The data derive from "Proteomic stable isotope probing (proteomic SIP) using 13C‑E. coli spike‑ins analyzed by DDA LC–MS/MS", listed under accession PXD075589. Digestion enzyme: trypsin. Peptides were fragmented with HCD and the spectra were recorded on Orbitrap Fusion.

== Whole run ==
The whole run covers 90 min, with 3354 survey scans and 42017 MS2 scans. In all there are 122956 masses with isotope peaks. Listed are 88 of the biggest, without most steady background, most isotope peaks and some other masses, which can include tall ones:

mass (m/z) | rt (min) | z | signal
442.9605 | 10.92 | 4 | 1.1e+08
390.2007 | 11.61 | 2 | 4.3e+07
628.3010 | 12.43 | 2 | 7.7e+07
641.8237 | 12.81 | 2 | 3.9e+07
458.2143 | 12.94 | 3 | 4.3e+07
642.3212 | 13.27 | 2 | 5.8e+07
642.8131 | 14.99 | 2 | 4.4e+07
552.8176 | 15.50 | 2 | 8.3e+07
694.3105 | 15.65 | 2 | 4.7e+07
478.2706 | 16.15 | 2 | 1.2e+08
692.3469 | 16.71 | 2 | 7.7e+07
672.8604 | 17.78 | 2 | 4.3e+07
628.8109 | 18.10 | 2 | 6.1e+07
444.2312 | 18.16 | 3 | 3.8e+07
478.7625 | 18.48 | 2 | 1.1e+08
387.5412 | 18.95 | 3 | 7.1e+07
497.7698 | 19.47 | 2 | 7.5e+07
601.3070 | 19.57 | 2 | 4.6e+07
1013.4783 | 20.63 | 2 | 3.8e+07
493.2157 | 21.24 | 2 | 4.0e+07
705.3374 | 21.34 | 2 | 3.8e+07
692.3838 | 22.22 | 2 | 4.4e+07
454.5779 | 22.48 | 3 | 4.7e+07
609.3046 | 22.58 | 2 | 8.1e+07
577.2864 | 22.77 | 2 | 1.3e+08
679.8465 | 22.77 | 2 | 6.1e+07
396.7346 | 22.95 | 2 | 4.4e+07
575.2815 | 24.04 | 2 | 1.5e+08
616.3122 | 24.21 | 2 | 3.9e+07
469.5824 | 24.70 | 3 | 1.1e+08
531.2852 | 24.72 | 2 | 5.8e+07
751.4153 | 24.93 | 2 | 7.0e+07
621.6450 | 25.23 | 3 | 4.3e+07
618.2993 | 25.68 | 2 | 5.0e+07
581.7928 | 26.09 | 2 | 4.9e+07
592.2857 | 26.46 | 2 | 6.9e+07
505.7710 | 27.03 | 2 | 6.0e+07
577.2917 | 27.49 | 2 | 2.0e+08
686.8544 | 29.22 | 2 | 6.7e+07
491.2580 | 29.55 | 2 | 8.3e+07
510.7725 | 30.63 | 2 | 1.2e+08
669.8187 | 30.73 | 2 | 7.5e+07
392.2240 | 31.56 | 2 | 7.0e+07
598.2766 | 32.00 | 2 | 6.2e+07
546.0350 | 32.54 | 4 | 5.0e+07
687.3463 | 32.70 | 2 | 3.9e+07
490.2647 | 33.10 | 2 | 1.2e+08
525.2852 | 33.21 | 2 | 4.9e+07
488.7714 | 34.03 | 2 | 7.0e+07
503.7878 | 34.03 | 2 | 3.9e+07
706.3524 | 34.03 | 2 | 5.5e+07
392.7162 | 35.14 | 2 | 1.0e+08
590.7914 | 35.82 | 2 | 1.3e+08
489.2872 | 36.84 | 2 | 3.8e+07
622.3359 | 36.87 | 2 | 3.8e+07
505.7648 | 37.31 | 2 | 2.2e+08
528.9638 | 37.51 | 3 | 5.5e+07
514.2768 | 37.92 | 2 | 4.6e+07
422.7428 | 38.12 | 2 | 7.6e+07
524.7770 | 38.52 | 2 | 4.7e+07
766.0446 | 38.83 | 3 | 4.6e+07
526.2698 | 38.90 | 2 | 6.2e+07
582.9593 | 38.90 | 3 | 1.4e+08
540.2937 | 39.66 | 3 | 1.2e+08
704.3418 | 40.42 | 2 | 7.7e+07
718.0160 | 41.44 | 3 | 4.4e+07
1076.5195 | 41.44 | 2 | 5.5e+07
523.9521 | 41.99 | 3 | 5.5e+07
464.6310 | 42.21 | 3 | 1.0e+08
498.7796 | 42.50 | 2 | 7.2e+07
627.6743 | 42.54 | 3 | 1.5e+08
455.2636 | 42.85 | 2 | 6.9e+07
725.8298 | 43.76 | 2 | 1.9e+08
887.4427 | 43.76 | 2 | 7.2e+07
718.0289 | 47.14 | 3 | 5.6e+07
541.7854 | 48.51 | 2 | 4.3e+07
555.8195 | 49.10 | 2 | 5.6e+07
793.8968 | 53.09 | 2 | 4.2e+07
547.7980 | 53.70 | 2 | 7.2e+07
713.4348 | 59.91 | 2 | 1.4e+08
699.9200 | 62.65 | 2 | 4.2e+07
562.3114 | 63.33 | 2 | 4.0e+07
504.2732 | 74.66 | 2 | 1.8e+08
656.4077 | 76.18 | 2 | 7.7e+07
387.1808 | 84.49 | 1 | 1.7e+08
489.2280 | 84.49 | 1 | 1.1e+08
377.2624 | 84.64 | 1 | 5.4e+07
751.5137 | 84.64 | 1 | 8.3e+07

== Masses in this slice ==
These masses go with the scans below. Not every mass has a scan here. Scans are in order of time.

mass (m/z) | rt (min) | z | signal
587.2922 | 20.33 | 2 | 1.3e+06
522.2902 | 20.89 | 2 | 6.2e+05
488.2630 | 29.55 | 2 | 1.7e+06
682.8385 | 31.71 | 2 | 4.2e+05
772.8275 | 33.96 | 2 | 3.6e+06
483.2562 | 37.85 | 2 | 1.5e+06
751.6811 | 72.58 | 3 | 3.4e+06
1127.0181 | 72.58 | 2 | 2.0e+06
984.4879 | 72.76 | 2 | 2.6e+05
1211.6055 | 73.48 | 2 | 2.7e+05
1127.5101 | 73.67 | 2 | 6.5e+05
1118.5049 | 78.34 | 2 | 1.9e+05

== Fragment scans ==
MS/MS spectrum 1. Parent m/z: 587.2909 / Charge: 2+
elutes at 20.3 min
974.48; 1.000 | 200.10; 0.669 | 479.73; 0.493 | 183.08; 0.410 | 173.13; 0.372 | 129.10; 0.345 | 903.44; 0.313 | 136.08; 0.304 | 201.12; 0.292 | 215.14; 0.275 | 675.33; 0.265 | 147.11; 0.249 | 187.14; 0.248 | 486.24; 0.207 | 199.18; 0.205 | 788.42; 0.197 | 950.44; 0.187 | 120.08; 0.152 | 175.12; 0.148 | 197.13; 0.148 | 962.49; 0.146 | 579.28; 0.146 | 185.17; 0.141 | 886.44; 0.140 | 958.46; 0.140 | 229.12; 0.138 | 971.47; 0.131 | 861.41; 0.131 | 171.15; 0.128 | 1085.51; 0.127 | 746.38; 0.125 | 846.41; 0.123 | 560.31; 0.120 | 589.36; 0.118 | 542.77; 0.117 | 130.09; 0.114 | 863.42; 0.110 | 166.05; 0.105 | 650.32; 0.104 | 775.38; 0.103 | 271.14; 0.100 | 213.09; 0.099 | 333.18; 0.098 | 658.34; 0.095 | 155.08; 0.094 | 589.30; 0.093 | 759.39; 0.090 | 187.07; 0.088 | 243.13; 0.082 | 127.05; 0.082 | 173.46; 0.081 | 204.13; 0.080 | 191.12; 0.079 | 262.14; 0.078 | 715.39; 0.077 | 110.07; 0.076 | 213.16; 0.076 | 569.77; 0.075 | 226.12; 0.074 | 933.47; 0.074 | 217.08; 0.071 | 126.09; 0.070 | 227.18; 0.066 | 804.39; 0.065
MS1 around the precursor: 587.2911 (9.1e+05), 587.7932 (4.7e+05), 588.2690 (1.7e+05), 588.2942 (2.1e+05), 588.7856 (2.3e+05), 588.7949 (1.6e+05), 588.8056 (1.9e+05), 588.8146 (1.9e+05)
Plausible peptides:
1. AQADIDNLADK, near certain
Fragment assignments: 147.11 [y1]; 262.14 [y2]; 333.18 [y3]; 560.31 [y5]; 675.33 [y6]; 788.42 [y7]; 903.44 [y8]; 974.48 [y9]; 200.10 [b2]; 271.14 [b3]; 129.10 [y1-18]; 130.09 [y1-17]; 1085.51 [y10-17]; 542.77 [y10-18^2+]; 183.08 [b2-17]

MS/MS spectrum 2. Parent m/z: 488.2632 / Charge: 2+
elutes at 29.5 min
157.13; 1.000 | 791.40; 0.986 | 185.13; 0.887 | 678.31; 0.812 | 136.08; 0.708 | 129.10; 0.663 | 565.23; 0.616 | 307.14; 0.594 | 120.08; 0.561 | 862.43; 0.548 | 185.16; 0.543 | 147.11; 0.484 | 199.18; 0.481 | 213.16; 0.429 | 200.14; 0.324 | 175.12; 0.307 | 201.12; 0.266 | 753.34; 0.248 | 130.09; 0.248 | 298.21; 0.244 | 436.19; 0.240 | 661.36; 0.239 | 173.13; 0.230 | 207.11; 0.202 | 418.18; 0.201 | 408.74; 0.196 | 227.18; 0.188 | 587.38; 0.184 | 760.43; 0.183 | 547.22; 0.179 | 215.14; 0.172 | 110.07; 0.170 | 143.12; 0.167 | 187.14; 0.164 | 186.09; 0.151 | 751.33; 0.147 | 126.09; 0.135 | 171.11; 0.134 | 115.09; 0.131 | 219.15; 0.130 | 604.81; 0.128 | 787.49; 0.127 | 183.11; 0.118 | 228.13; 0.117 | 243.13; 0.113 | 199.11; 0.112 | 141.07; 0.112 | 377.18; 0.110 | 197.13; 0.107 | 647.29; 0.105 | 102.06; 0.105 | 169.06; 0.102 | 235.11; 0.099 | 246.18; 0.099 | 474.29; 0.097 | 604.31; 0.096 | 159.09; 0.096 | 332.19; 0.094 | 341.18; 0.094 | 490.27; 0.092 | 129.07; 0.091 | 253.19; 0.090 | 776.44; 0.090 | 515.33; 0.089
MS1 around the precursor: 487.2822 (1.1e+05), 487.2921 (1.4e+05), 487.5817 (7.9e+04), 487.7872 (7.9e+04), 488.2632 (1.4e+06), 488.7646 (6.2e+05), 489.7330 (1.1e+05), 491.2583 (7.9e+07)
Plausible peptides:
1. LALLEEC(+57.02)K, near certain
Fragment assignments: 147.11 [y1]; 307.14 [y2]; 436.19 [y3]; 565.23 [y4]; 678.31 [y5]; 791.40 [y6]; 862.43 [y7]; 185.13 [b2]; 298.21 [b3]; 129.10 [y1-18]; 130.09 [y1-17]; 418.18 [y3-18]; 547.22 [y4-18]; 157.13 [a2]; 199.18 [internal LL-28]; 215.14 [internal LE-28]; 227.18 [internal LL]; 243.13 [internal LE]; 102.06 [E immonium]

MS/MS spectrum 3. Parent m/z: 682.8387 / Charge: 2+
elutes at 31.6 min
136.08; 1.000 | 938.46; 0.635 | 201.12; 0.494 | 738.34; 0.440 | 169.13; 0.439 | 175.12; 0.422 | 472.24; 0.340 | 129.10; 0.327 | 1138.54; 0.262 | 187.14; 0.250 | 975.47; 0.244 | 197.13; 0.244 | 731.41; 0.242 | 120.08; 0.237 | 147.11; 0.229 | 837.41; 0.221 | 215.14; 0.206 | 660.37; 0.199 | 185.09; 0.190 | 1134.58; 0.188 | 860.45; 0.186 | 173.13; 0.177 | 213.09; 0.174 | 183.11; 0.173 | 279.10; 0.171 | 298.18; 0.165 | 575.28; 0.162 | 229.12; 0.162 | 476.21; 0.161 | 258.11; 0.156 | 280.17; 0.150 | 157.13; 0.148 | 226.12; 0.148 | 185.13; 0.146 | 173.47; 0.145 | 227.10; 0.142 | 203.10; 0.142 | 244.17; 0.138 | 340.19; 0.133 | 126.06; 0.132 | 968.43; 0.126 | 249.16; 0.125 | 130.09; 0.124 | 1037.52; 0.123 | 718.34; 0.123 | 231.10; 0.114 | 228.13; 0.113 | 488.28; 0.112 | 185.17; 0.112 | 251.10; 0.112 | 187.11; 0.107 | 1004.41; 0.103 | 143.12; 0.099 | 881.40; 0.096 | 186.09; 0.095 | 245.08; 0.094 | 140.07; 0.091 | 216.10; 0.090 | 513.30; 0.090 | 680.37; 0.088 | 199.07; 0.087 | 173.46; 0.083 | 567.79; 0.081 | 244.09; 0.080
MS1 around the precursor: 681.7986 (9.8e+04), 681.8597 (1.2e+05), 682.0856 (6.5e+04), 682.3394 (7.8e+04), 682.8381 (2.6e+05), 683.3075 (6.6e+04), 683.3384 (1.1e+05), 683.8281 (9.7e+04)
Plausible peptides:
1. ETPVTVYVGEDR, near certain
Fragment assignments: 175.12 [y1]; 476.21 [y4]; 575.28 [y5]; 738.34 [y6]; 837.41 [y7]; 938.46 [y8]; 1037.52 [y9]; 1134.58 [y10]; 567.79 [y10^2+]; 231.10 [b2]; 213.09 [b2-18]; 203.10 [a2]; 280.17 [internal TPV-18]; 298.18 [internal TPV]; 136.08 [Y immonium]

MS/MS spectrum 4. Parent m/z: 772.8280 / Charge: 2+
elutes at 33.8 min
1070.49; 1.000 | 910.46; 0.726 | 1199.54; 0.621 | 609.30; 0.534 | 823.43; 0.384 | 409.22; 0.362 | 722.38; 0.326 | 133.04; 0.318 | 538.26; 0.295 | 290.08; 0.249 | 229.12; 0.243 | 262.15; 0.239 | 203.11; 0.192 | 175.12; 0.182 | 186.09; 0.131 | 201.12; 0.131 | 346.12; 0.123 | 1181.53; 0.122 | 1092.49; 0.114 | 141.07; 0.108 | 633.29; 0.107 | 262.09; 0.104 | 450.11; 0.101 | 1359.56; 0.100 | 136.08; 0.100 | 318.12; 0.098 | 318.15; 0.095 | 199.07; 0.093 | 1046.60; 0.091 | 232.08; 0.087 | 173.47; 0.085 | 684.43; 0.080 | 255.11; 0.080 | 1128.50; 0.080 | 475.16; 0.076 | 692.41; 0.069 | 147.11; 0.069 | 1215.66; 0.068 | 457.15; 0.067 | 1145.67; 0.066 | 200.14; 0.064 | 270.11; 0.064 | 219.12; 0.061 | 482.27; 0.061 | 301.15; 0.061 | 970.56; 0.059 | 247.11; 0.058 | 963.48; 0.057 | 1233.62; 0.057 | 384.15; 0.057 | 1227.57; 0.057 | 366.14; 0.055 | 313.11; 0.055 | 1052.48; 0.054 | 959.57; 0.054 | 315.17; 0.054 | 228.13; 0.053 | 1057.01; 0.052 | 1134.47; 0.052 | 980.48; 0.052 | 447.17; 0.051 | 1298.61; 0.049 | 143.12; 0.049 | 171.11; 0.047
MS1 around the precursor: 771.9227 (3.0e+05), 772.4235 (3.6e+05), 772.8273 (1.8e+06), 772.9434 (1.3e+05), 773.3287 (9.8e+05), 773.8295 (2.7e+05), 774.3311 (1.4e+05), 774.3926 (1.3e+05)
Plausible peptides:
1. GGAC(+57.02)EC(+57.02)STLAEFSR, near certain
Fragment assignments: 175.12 [y1]; 262.15 [y2]; 409.22 [y3]; 538.26 [y4]; 609.30 [y5]; 722.38 [y6]; 823.43 [y7]; 910.46 [y8]; 1070.49 [y9]; 1199.54 [y10]; 1359.56 [y11]; 186.09 [b3]; 346.12 [b4]; 475.16 [b5]; 1052.48 [y9-18]; 1181.53 [y10-18]; 457.15 [b5-18]; 318.12 [a4]; 447.17 [a5]; 232.08 [internal AC(+57.02)]; 262.09 [internal C(+57.02)E-28]; 290.08 [internal C(+57.02)E]; 450.11 [internal C(+57.02)EC(+57.02)]; 133.04 [C(cam) immonium]

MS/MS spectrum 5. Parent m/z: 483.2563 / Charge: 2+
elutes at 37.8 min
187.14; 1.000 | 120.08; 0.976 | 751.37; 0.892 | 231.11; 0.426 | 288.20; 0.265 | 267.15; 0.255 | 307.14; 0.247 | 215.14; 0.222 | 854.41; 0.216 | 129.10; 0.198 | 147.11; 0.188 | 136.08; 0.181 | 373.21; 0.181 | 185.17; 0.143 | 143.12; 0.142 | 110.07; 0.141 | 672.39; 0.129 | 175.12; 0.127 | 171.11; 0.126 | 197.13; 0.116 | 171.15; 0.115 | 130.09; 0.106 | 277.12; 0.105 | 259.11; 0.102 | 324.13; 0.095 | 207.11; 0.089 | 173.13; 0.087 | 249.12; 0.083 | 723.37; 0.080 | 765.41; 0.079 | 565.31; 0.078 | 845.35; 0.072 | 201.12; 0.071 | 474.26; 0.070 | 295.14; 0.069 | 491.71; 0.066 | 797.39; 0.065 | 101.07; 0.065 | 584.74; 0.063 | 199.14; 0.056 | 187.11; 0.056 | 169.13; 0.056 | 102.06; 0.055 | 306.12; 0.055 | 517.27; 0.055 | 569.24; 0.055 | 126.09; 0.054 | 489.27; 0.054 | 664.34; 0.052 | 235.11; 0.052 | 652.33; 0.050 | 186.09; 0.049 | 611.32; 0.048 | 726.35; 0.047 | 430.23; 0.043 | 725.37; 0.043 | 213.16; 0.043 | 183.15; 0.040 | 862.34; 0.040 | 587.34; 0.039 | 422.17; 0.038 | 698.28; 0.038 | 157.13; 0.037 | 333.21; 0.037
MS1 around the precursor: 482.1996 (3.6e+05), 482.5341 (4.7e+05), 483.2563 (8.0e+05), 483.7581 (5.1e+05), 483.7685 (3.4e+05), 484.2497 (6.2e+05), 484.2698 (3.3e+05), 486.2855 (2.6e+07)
Plausible peptides:
1. TISFNDLR, near certain
Fragment assignments: 175.12 [y1]; 288.20 [y2]; 517.27 [y4]; 664.34 [y5]; 751.37 [y6]; 215.14 [b2]; 197.13 [b2-18]; 187.14 [a2]; 474.26 [prec-18^2+]; 173.13 [internal IS-28]; 201.12 [internal IS]; 207.11 [internal SF-28]; 235.11 [internal SF]; 120.08 [F immonium]
Looks chimeric with: EFGEHFEFDC(+57.02)K/3 at m/z 482.20, with 147.11 [y1]; 277.12 [b2]; 307.14 [y2]; 422.17 [y3]; 569.24 [y4]; 698.28 [y5]; 845.35 [y6]

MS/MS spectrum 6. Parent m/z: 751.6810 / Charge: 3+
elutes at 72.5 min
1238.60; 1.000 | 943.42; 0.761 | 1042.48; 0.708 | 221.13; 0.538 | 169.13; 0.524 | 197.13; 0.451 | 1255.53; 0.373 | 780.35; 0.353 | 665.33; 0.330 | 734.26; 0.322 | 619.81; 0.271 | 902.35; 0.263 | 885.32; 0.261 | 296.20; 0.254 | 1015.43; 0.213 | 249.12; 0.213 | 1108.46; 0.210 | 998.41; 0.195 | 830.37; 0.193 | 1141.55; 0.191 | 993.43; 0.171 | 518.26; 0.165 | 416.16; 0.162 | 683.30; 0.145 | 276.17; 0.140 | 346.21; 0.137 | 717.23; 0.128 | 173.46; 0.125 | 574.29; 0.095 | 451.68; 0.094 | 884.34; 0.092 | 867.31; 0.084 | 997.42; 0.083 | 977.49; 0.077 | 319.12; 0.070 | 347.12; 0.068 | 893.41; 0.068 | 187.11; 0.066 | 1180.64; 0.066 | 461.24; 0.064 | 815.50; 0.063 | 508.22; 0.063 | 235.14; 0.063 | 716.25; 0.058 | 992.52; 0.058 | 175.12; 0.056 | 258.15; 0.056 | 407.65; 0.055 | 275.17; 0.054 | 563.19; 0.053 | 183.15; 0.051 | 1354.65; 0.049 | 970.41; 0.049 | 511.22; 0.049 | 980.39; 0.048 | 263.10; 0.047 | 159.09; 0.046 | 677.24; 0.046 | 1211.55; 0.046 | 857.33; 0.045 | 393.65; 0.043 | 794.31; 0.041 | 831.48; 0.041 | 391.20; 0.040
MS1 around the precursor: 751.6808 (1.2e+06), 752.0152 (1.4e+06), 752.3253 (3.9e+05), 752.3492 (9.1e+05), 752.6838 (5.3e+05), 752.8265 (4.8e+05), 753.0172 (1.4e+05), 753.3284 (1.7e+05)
Plausible peptides:
1. C(+57.02)WTDNGPALPVVYDFGDAQK, likely
2. C(+57.02)WTDNGPAIPVVYDFGDAQK, long shot
Fragment assignments (top candidate): 275.17 [y2]; 346.21 [y3]; 461.24 [y4]; 518.26 [y5]; 665.33 [y6]; 780.35 [y7]; 943.42 [y8]; 1042.48 [y9]; 1141.55 [y10]; 1238.60 [y11]; 619.81 [y11^2+]; 347.12 [b2]; 563.19 [b4]; 677.24 [b5]; 734.26 [b6]; 902.35 [b8]; 1015.43 [b9]; 1211.55 [b11]; 258.15 [y2-17]; 716.25 [b6-18]; 717.23 [b6-17]; 884.34 [b8-18]; 885.32 [b8-17]; 997.42 [b9-18]; 998.41 [b9-17]; 319.12 [a2]; 169.13 [internal PV-28]; 197.13 [internal PV]; 263.10 [internal DF]; 296.20 [internal PVV]; 574.29 [internal PVVYD]; 159.09 [W immonium]

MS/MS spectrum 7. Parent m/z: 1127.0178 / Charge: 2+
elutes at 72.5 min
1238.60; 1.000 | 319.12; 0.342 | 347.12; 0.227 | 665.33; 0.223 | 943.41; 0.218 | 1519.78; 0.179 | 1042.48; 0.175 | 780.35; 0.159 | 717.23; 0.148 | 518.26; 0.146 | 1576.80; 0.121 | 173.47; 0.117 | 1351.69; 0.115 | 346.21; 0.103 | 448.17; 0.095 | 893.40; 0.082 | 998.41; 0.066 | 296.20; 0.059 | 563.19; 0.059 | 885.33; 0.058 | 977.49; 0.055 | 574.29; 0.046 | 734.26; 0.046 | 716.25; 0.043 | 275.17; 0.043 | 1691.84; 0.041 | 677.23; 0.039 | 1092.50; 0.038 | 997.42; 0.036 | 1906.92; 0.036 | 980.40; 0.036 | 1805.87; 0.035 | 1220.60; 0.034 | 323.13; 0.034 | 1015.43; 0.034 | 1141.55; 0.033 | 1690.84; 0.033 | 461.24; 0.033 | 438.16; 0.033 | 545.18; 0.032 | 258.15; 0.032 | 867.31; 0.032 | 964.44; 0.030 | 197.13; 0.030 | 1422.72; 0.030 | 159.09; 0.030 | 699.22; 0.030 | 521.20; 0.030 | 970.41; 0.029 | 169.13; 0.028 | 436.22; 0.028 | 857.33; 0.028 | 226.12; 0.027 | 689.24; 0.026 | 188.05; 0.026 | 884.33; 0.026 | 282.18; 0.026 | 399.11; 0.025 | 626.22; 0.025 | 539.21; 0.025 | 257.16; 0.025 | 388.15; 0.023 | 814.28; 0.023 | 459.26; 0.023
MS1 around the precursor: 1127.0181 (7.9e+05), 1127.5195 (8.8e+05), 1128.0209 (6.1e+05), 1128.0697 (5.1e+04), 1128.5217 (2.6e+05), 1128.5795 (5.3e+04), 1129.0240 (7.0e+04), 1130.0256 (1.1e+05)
Plausible peptides:
1. C(+57.02)WTDNGPALPVVYDFGDAQK, likely
2. C(+57.02)WTDNGPAIPVVYDFGDAQK, long shot
Fragment assignments (top candidate): 275.17 [y2]; 346.21 [y3]; 461.24 [y4]; 518.26 [y5]; 665.33 [y6]; 780.35 [y7]; 943.41 [y8]; 1042.48 [y9]; 1141.55 [y10]; 1238.60 [y11]; 1351.69 [y12]; 1422.72 [y13]; 1519.78 [y14]; 1576.80 [y15]; 1690.84 [y16]; 1805.87 [y17]; 1906.92 [y18]; 347.12 [b2]; 448.17 [b3]; 563.19 [b4]; 677.23 [b5]; 734.26 [b6]; 1015.43 [b9]; 257.16 [y2-18]; 258.15 [y2-17]; 1220.60 [y11-18]; 545.18 [b4-18]; 716.25 [b6-18]; 717.23 [b6-17]; 814.28 [b7-17]; 884.33 [b8-18]; 885.33 [b8-17]; 997.42 [b9-18]; 998.41 [b9-17]; 319.12 [a2]; 169.13 [internal PV-28]; 197.13 [internal PV]; 226.12 [internal GPA]; 282.18 [internal PAL]; 296.20 [internal PVV]; 388.15 [internal TDNG]; 459.26 [internal PVVY]; 574.29 [internal PVVYD]; 159.09 [W immonium]; 1691.84 [y16 isotope]

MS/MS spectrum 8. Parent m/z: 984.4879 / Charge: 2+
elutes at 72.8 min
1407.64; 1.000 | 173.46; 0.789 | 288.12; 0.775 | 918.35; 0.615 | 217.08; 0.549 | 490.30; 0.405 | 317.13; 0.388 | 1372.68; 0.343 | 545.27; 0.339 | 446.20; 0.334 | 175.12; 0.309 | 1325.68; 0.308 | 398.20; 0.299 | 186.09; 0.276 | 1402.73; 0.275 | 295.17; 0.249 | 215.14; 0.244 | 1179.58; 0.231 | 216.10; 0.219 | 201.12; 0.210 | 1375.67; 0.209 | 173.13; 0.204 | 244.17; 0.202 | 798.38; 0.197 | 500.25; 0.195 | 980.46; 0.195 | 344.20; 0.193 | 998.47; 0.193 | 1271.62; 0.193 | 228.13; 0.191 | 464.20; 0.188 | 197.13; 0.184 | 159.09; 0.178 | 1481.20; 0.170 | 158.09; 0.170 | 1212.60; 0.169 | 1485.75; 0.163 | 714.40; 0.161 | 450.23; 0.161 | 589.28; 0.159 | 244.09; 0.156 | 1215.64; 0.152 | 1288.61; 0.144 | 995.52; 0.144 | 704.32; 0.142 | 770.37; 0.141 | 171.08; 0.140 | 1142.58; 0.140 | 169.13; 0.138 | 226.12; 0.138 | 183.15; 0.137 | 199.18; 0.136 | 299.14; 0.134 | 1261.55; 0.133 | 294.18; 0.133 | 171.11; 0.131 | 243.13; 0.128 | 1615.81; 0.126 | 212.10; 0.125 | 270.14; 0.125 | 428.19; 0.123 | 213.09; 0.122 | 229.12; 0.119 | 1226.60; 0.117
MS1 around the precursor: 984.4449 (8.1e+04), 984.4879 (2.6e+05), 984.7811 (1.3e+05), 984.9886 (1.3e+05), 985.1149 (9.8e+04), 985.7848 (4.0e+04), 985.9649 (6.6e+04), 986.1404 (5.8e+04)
Plausible peptides:
1. NAMFVPHYTLNANSIIY, toss-up
Fragment assignments: 295.17 [y2]; 186.09 [b2]; 317.13 [b3]; 464.20 [b4]; 1288.61 [b11]; 158.09 [a2]

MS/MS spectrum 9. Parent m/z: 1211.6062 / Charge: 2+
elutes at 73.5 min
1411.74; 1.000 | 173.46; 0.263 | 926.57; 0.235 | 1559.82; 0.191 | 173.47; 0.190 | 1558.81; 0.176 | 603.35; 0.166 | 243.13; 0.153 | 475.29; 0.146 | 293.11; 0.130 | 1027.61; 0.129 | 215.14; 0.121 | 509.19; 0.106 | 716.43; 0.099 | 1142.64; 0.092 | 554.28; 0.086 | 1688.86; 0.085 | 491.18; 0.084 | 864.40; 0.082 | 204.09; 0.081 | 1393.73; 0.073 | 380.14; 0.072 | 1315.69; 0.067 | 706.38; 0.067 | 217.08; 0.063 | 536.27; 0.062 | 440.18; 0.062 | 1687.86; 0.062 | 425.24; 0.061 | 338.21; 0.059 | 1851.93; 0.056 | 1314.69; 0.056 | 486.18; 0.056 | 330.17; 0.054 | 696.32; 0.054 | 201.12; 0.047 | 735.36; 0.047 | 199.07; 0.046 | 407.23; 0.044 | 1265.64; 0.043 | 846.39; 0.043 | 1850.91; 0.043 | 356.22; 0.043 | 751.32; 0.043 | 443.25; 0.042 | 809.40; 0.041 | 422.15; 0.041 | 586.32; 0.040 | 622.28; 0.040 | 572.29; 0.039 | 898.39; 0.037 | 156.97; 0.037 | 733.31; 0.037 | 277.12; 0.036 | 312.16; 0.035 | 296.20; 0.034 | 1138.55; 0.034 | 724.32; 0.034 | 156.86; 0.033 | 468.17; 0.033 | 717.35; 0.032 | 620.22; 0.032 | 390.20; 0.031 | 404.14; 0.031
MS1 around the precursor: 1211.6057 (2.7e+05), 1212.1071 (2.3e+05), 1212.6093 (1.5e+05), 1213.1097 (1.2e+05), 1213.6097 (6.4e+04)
Plausible peptides:
1. ELLSQ(+0.98)YDFPGDDTPIVRGSALK, likely
Fragment assignments: 475.29 [y5]; 1687.86 [y16]; 1850.91 [y17]; 243.13 [b2]; 356.22 [b3]; 443.25 [b4]; 572.29 [b5]; 735.36 [b6]; 1138.55 [b21^2+]; 338.21 [b3-18]; 425.24 [b4-18]; 554.28 [b5-18]; 215.14 [a2]; 1688.86 [y16 isotope]; 1851.93 [y17 isotope]

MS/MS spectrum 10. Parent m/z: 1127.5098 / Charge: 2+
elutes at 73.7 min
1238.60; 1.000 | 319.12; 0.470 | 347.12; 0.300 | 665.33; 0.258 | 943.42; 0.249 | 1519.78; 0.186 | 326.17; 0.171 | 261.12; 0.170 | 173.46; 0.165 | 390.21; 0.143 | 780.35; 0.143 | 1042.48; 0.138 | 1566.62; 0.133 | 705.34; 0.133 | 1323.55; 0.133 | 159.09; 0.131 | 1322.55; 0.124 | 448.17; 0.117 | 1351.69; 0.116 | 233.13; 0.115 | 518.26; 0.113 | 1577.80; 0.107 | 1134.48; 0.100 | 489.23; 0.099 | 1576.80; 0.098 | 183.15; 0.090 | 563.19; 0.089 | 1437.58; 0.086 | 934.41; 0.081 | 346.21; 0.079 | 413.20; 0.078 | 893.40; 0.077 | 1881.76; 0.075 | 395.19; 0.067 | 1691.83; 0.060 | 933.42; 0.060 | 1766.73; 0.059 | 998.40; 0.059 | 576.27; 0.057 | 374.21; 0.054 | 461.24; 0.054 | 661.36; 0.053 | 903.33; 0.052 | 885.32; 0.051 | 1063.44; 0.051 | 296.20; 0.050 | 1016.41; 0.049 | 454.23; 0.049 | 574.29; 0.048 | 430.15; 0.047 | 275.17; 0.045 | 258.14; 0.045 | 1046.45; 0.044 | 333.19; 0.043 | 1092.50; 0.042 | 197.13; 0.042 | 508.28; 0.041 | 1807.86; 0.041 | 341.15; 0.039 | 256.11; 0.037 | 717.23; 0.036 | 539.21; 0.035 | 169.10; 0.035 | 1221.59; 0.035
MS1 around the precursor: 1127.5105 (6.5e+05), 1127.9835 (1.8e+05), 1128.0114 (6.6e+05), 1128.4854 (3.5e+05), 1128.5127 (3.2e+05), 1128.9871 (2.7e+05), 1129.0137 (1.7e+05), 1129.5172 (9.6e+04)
Plausible peptides:
1. C(+57.02)WTDN(+0.98)GPALPVVYDFGDAQK, toss-up
2. C(+57.02)WTDN(+0.98)GPAIPVVYDFGDAQK, toss-up
Fragment assignments (top candidate): 275.17 [y2]; 346.21 [y3]; 461.24 [y4]; 518.26 [y5]; 665.33 [y6]; 780.35 [y7]; 943.42 [y8]; 1042.48 [y9]; 1238.60 [y11]; 1351.69 [y12]; 1519.78 [y14]; 1576.80 [y15]; 1691.83 [y16]; 347.12 [b2]; 448.17 [b3]; 563.19 [b4]; 903.33 [b8]; 1016.41 [b9]; 258.14 [y2-17]; 1221.59 [y11-17]; 430.15 [b3-18]; 717.23 [b6-18]; 885.32 [b8-18]; 998.40 [b9-18]; 319.12 [a2]; 169.10 [internal PA]; 197.13 [internal PV]; 296.20 [internal PVV]; 341.15 [internal N(+0.98)GPA]; 574.29 [internal PVVYD]; 159.09 [W immonium]; 1577.80 [y15 isotope]

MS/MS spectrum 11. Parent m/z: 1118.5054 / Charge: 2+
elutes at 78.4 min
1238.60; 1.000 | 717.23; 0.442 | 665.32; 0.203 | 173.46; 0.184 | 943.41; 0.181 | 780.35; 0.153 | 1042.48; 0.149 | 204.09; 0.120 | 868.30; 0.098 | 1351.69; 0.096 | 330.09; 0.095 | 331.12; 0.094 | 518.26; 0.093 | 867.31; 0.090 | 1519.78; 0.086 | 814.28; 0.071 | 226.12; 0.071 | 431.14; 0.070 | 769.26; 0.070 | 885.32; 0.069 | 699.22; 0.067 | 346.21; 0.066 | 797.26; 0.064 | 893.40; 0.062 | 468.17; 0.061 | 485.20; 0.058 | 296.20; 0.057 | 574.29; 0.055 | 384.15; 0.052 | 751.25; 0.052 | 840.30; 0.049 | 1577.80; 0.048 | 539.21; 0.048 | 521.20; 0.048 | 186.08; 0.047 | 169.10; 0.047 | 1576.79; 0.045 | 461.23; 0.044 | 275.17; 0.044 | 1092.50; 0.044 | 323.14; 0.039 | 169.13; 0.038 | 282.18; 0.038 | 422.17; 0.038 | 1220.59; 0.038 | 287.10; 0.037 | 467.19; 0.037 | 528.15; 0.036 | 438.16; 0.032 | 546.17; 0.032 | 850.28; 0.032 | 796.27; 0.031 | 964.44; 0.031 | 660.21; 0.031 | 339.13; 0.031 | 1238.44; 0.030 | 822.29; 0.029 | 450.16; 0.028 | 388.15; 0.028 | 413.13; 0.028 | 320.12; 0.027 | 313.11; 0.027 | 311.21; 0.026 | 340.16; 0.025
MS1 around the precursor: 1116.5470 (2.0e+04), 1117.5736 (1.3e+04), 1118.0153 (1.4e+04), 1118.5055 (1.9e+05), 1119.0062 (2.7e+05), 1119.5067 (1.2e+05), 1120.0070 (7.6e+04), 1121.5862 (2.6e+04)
Plausible peptides:
1. C(+39.99)WTDNGPALPVVYDFGDAQK, long shot
2. C(+39.99)WTDNGPAIPVVYDFGDAQK, long shot
Fragment assignments (top candidate): 275.17 [y2]; 346.21 [y3]; 461.23 [y4]; 518.26 [y5]; 665.32 [y6]; 780.35 [y7]; 943.41 [y8]; 1042.48 [y9]; 1238.60 [y11]; 1351.69 [y12]; 1519.78 [y14]; 1576.79 [y15]; 330.09 [b2]; 431.14 [b3]; 546.17 [b4]; 660.21 [b5]; 717.23 [b6]; 814.28 [b7]; 885.32 [b8]; 1220.59 [y11-18]; 413.13 [b3-18]; 528.15 [b4-18]; 699.22 [b6-18]; 796.27 [b7-18]; 797.26 [b7-17]; 867.31 [b8-18]; 868.30 [b8-17]; 169.10 [internal PA]; 226.12 [internal GPA]; 282.18 [internal PAL]; 287.10 [internal DNG]; 296.20 [internal PVV]; 313.11 [internal TDN-18]; 320.12 [internal DFG]; 331.12 [internal TDN]; 340.16 [internal NGPA]; 384.15 [internal DNGP]; 388.15 [internal TDNG]; 574.29 [internal PVVYD]; 1577.80 [y15 isotope]

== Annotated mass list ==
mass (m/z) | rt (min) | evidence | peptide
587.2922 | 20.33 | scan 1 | AQADIDNLADK
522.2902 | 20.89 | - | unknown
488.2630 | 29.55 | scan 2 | LALLEEC(+57.02)K
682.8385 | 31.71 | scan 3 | ETPVTVYVGEDR
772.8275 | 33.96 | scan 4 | GGAC(+57.02)EC(+57.02)STLAEFSR
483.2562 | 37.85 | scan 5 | TISFNDLR
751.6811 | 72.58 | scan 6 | C(+57.02)WTDNGPALPVVYDFGDAQK (I or L uncertain)
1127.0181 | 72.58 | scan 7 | C(+57.02)WTDNGPALPVVYDFGDAQK (I or L uncertain)
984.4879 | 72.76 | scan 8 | NAMFVPHYTLNANSIIY (only a guess)
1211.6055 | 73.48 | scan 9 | ELLSQ(+0.98)YDFPGDDTPIVRGSALK (uncertain)
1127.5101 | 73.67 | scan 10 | C(+57.02)WTDN(+0.98)GPALPVVYDFGDAQK (I or L uncertain)
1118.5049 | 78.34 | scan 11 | C(+39.99)WTDNGPALPVVYDFGDAQK (only a guess)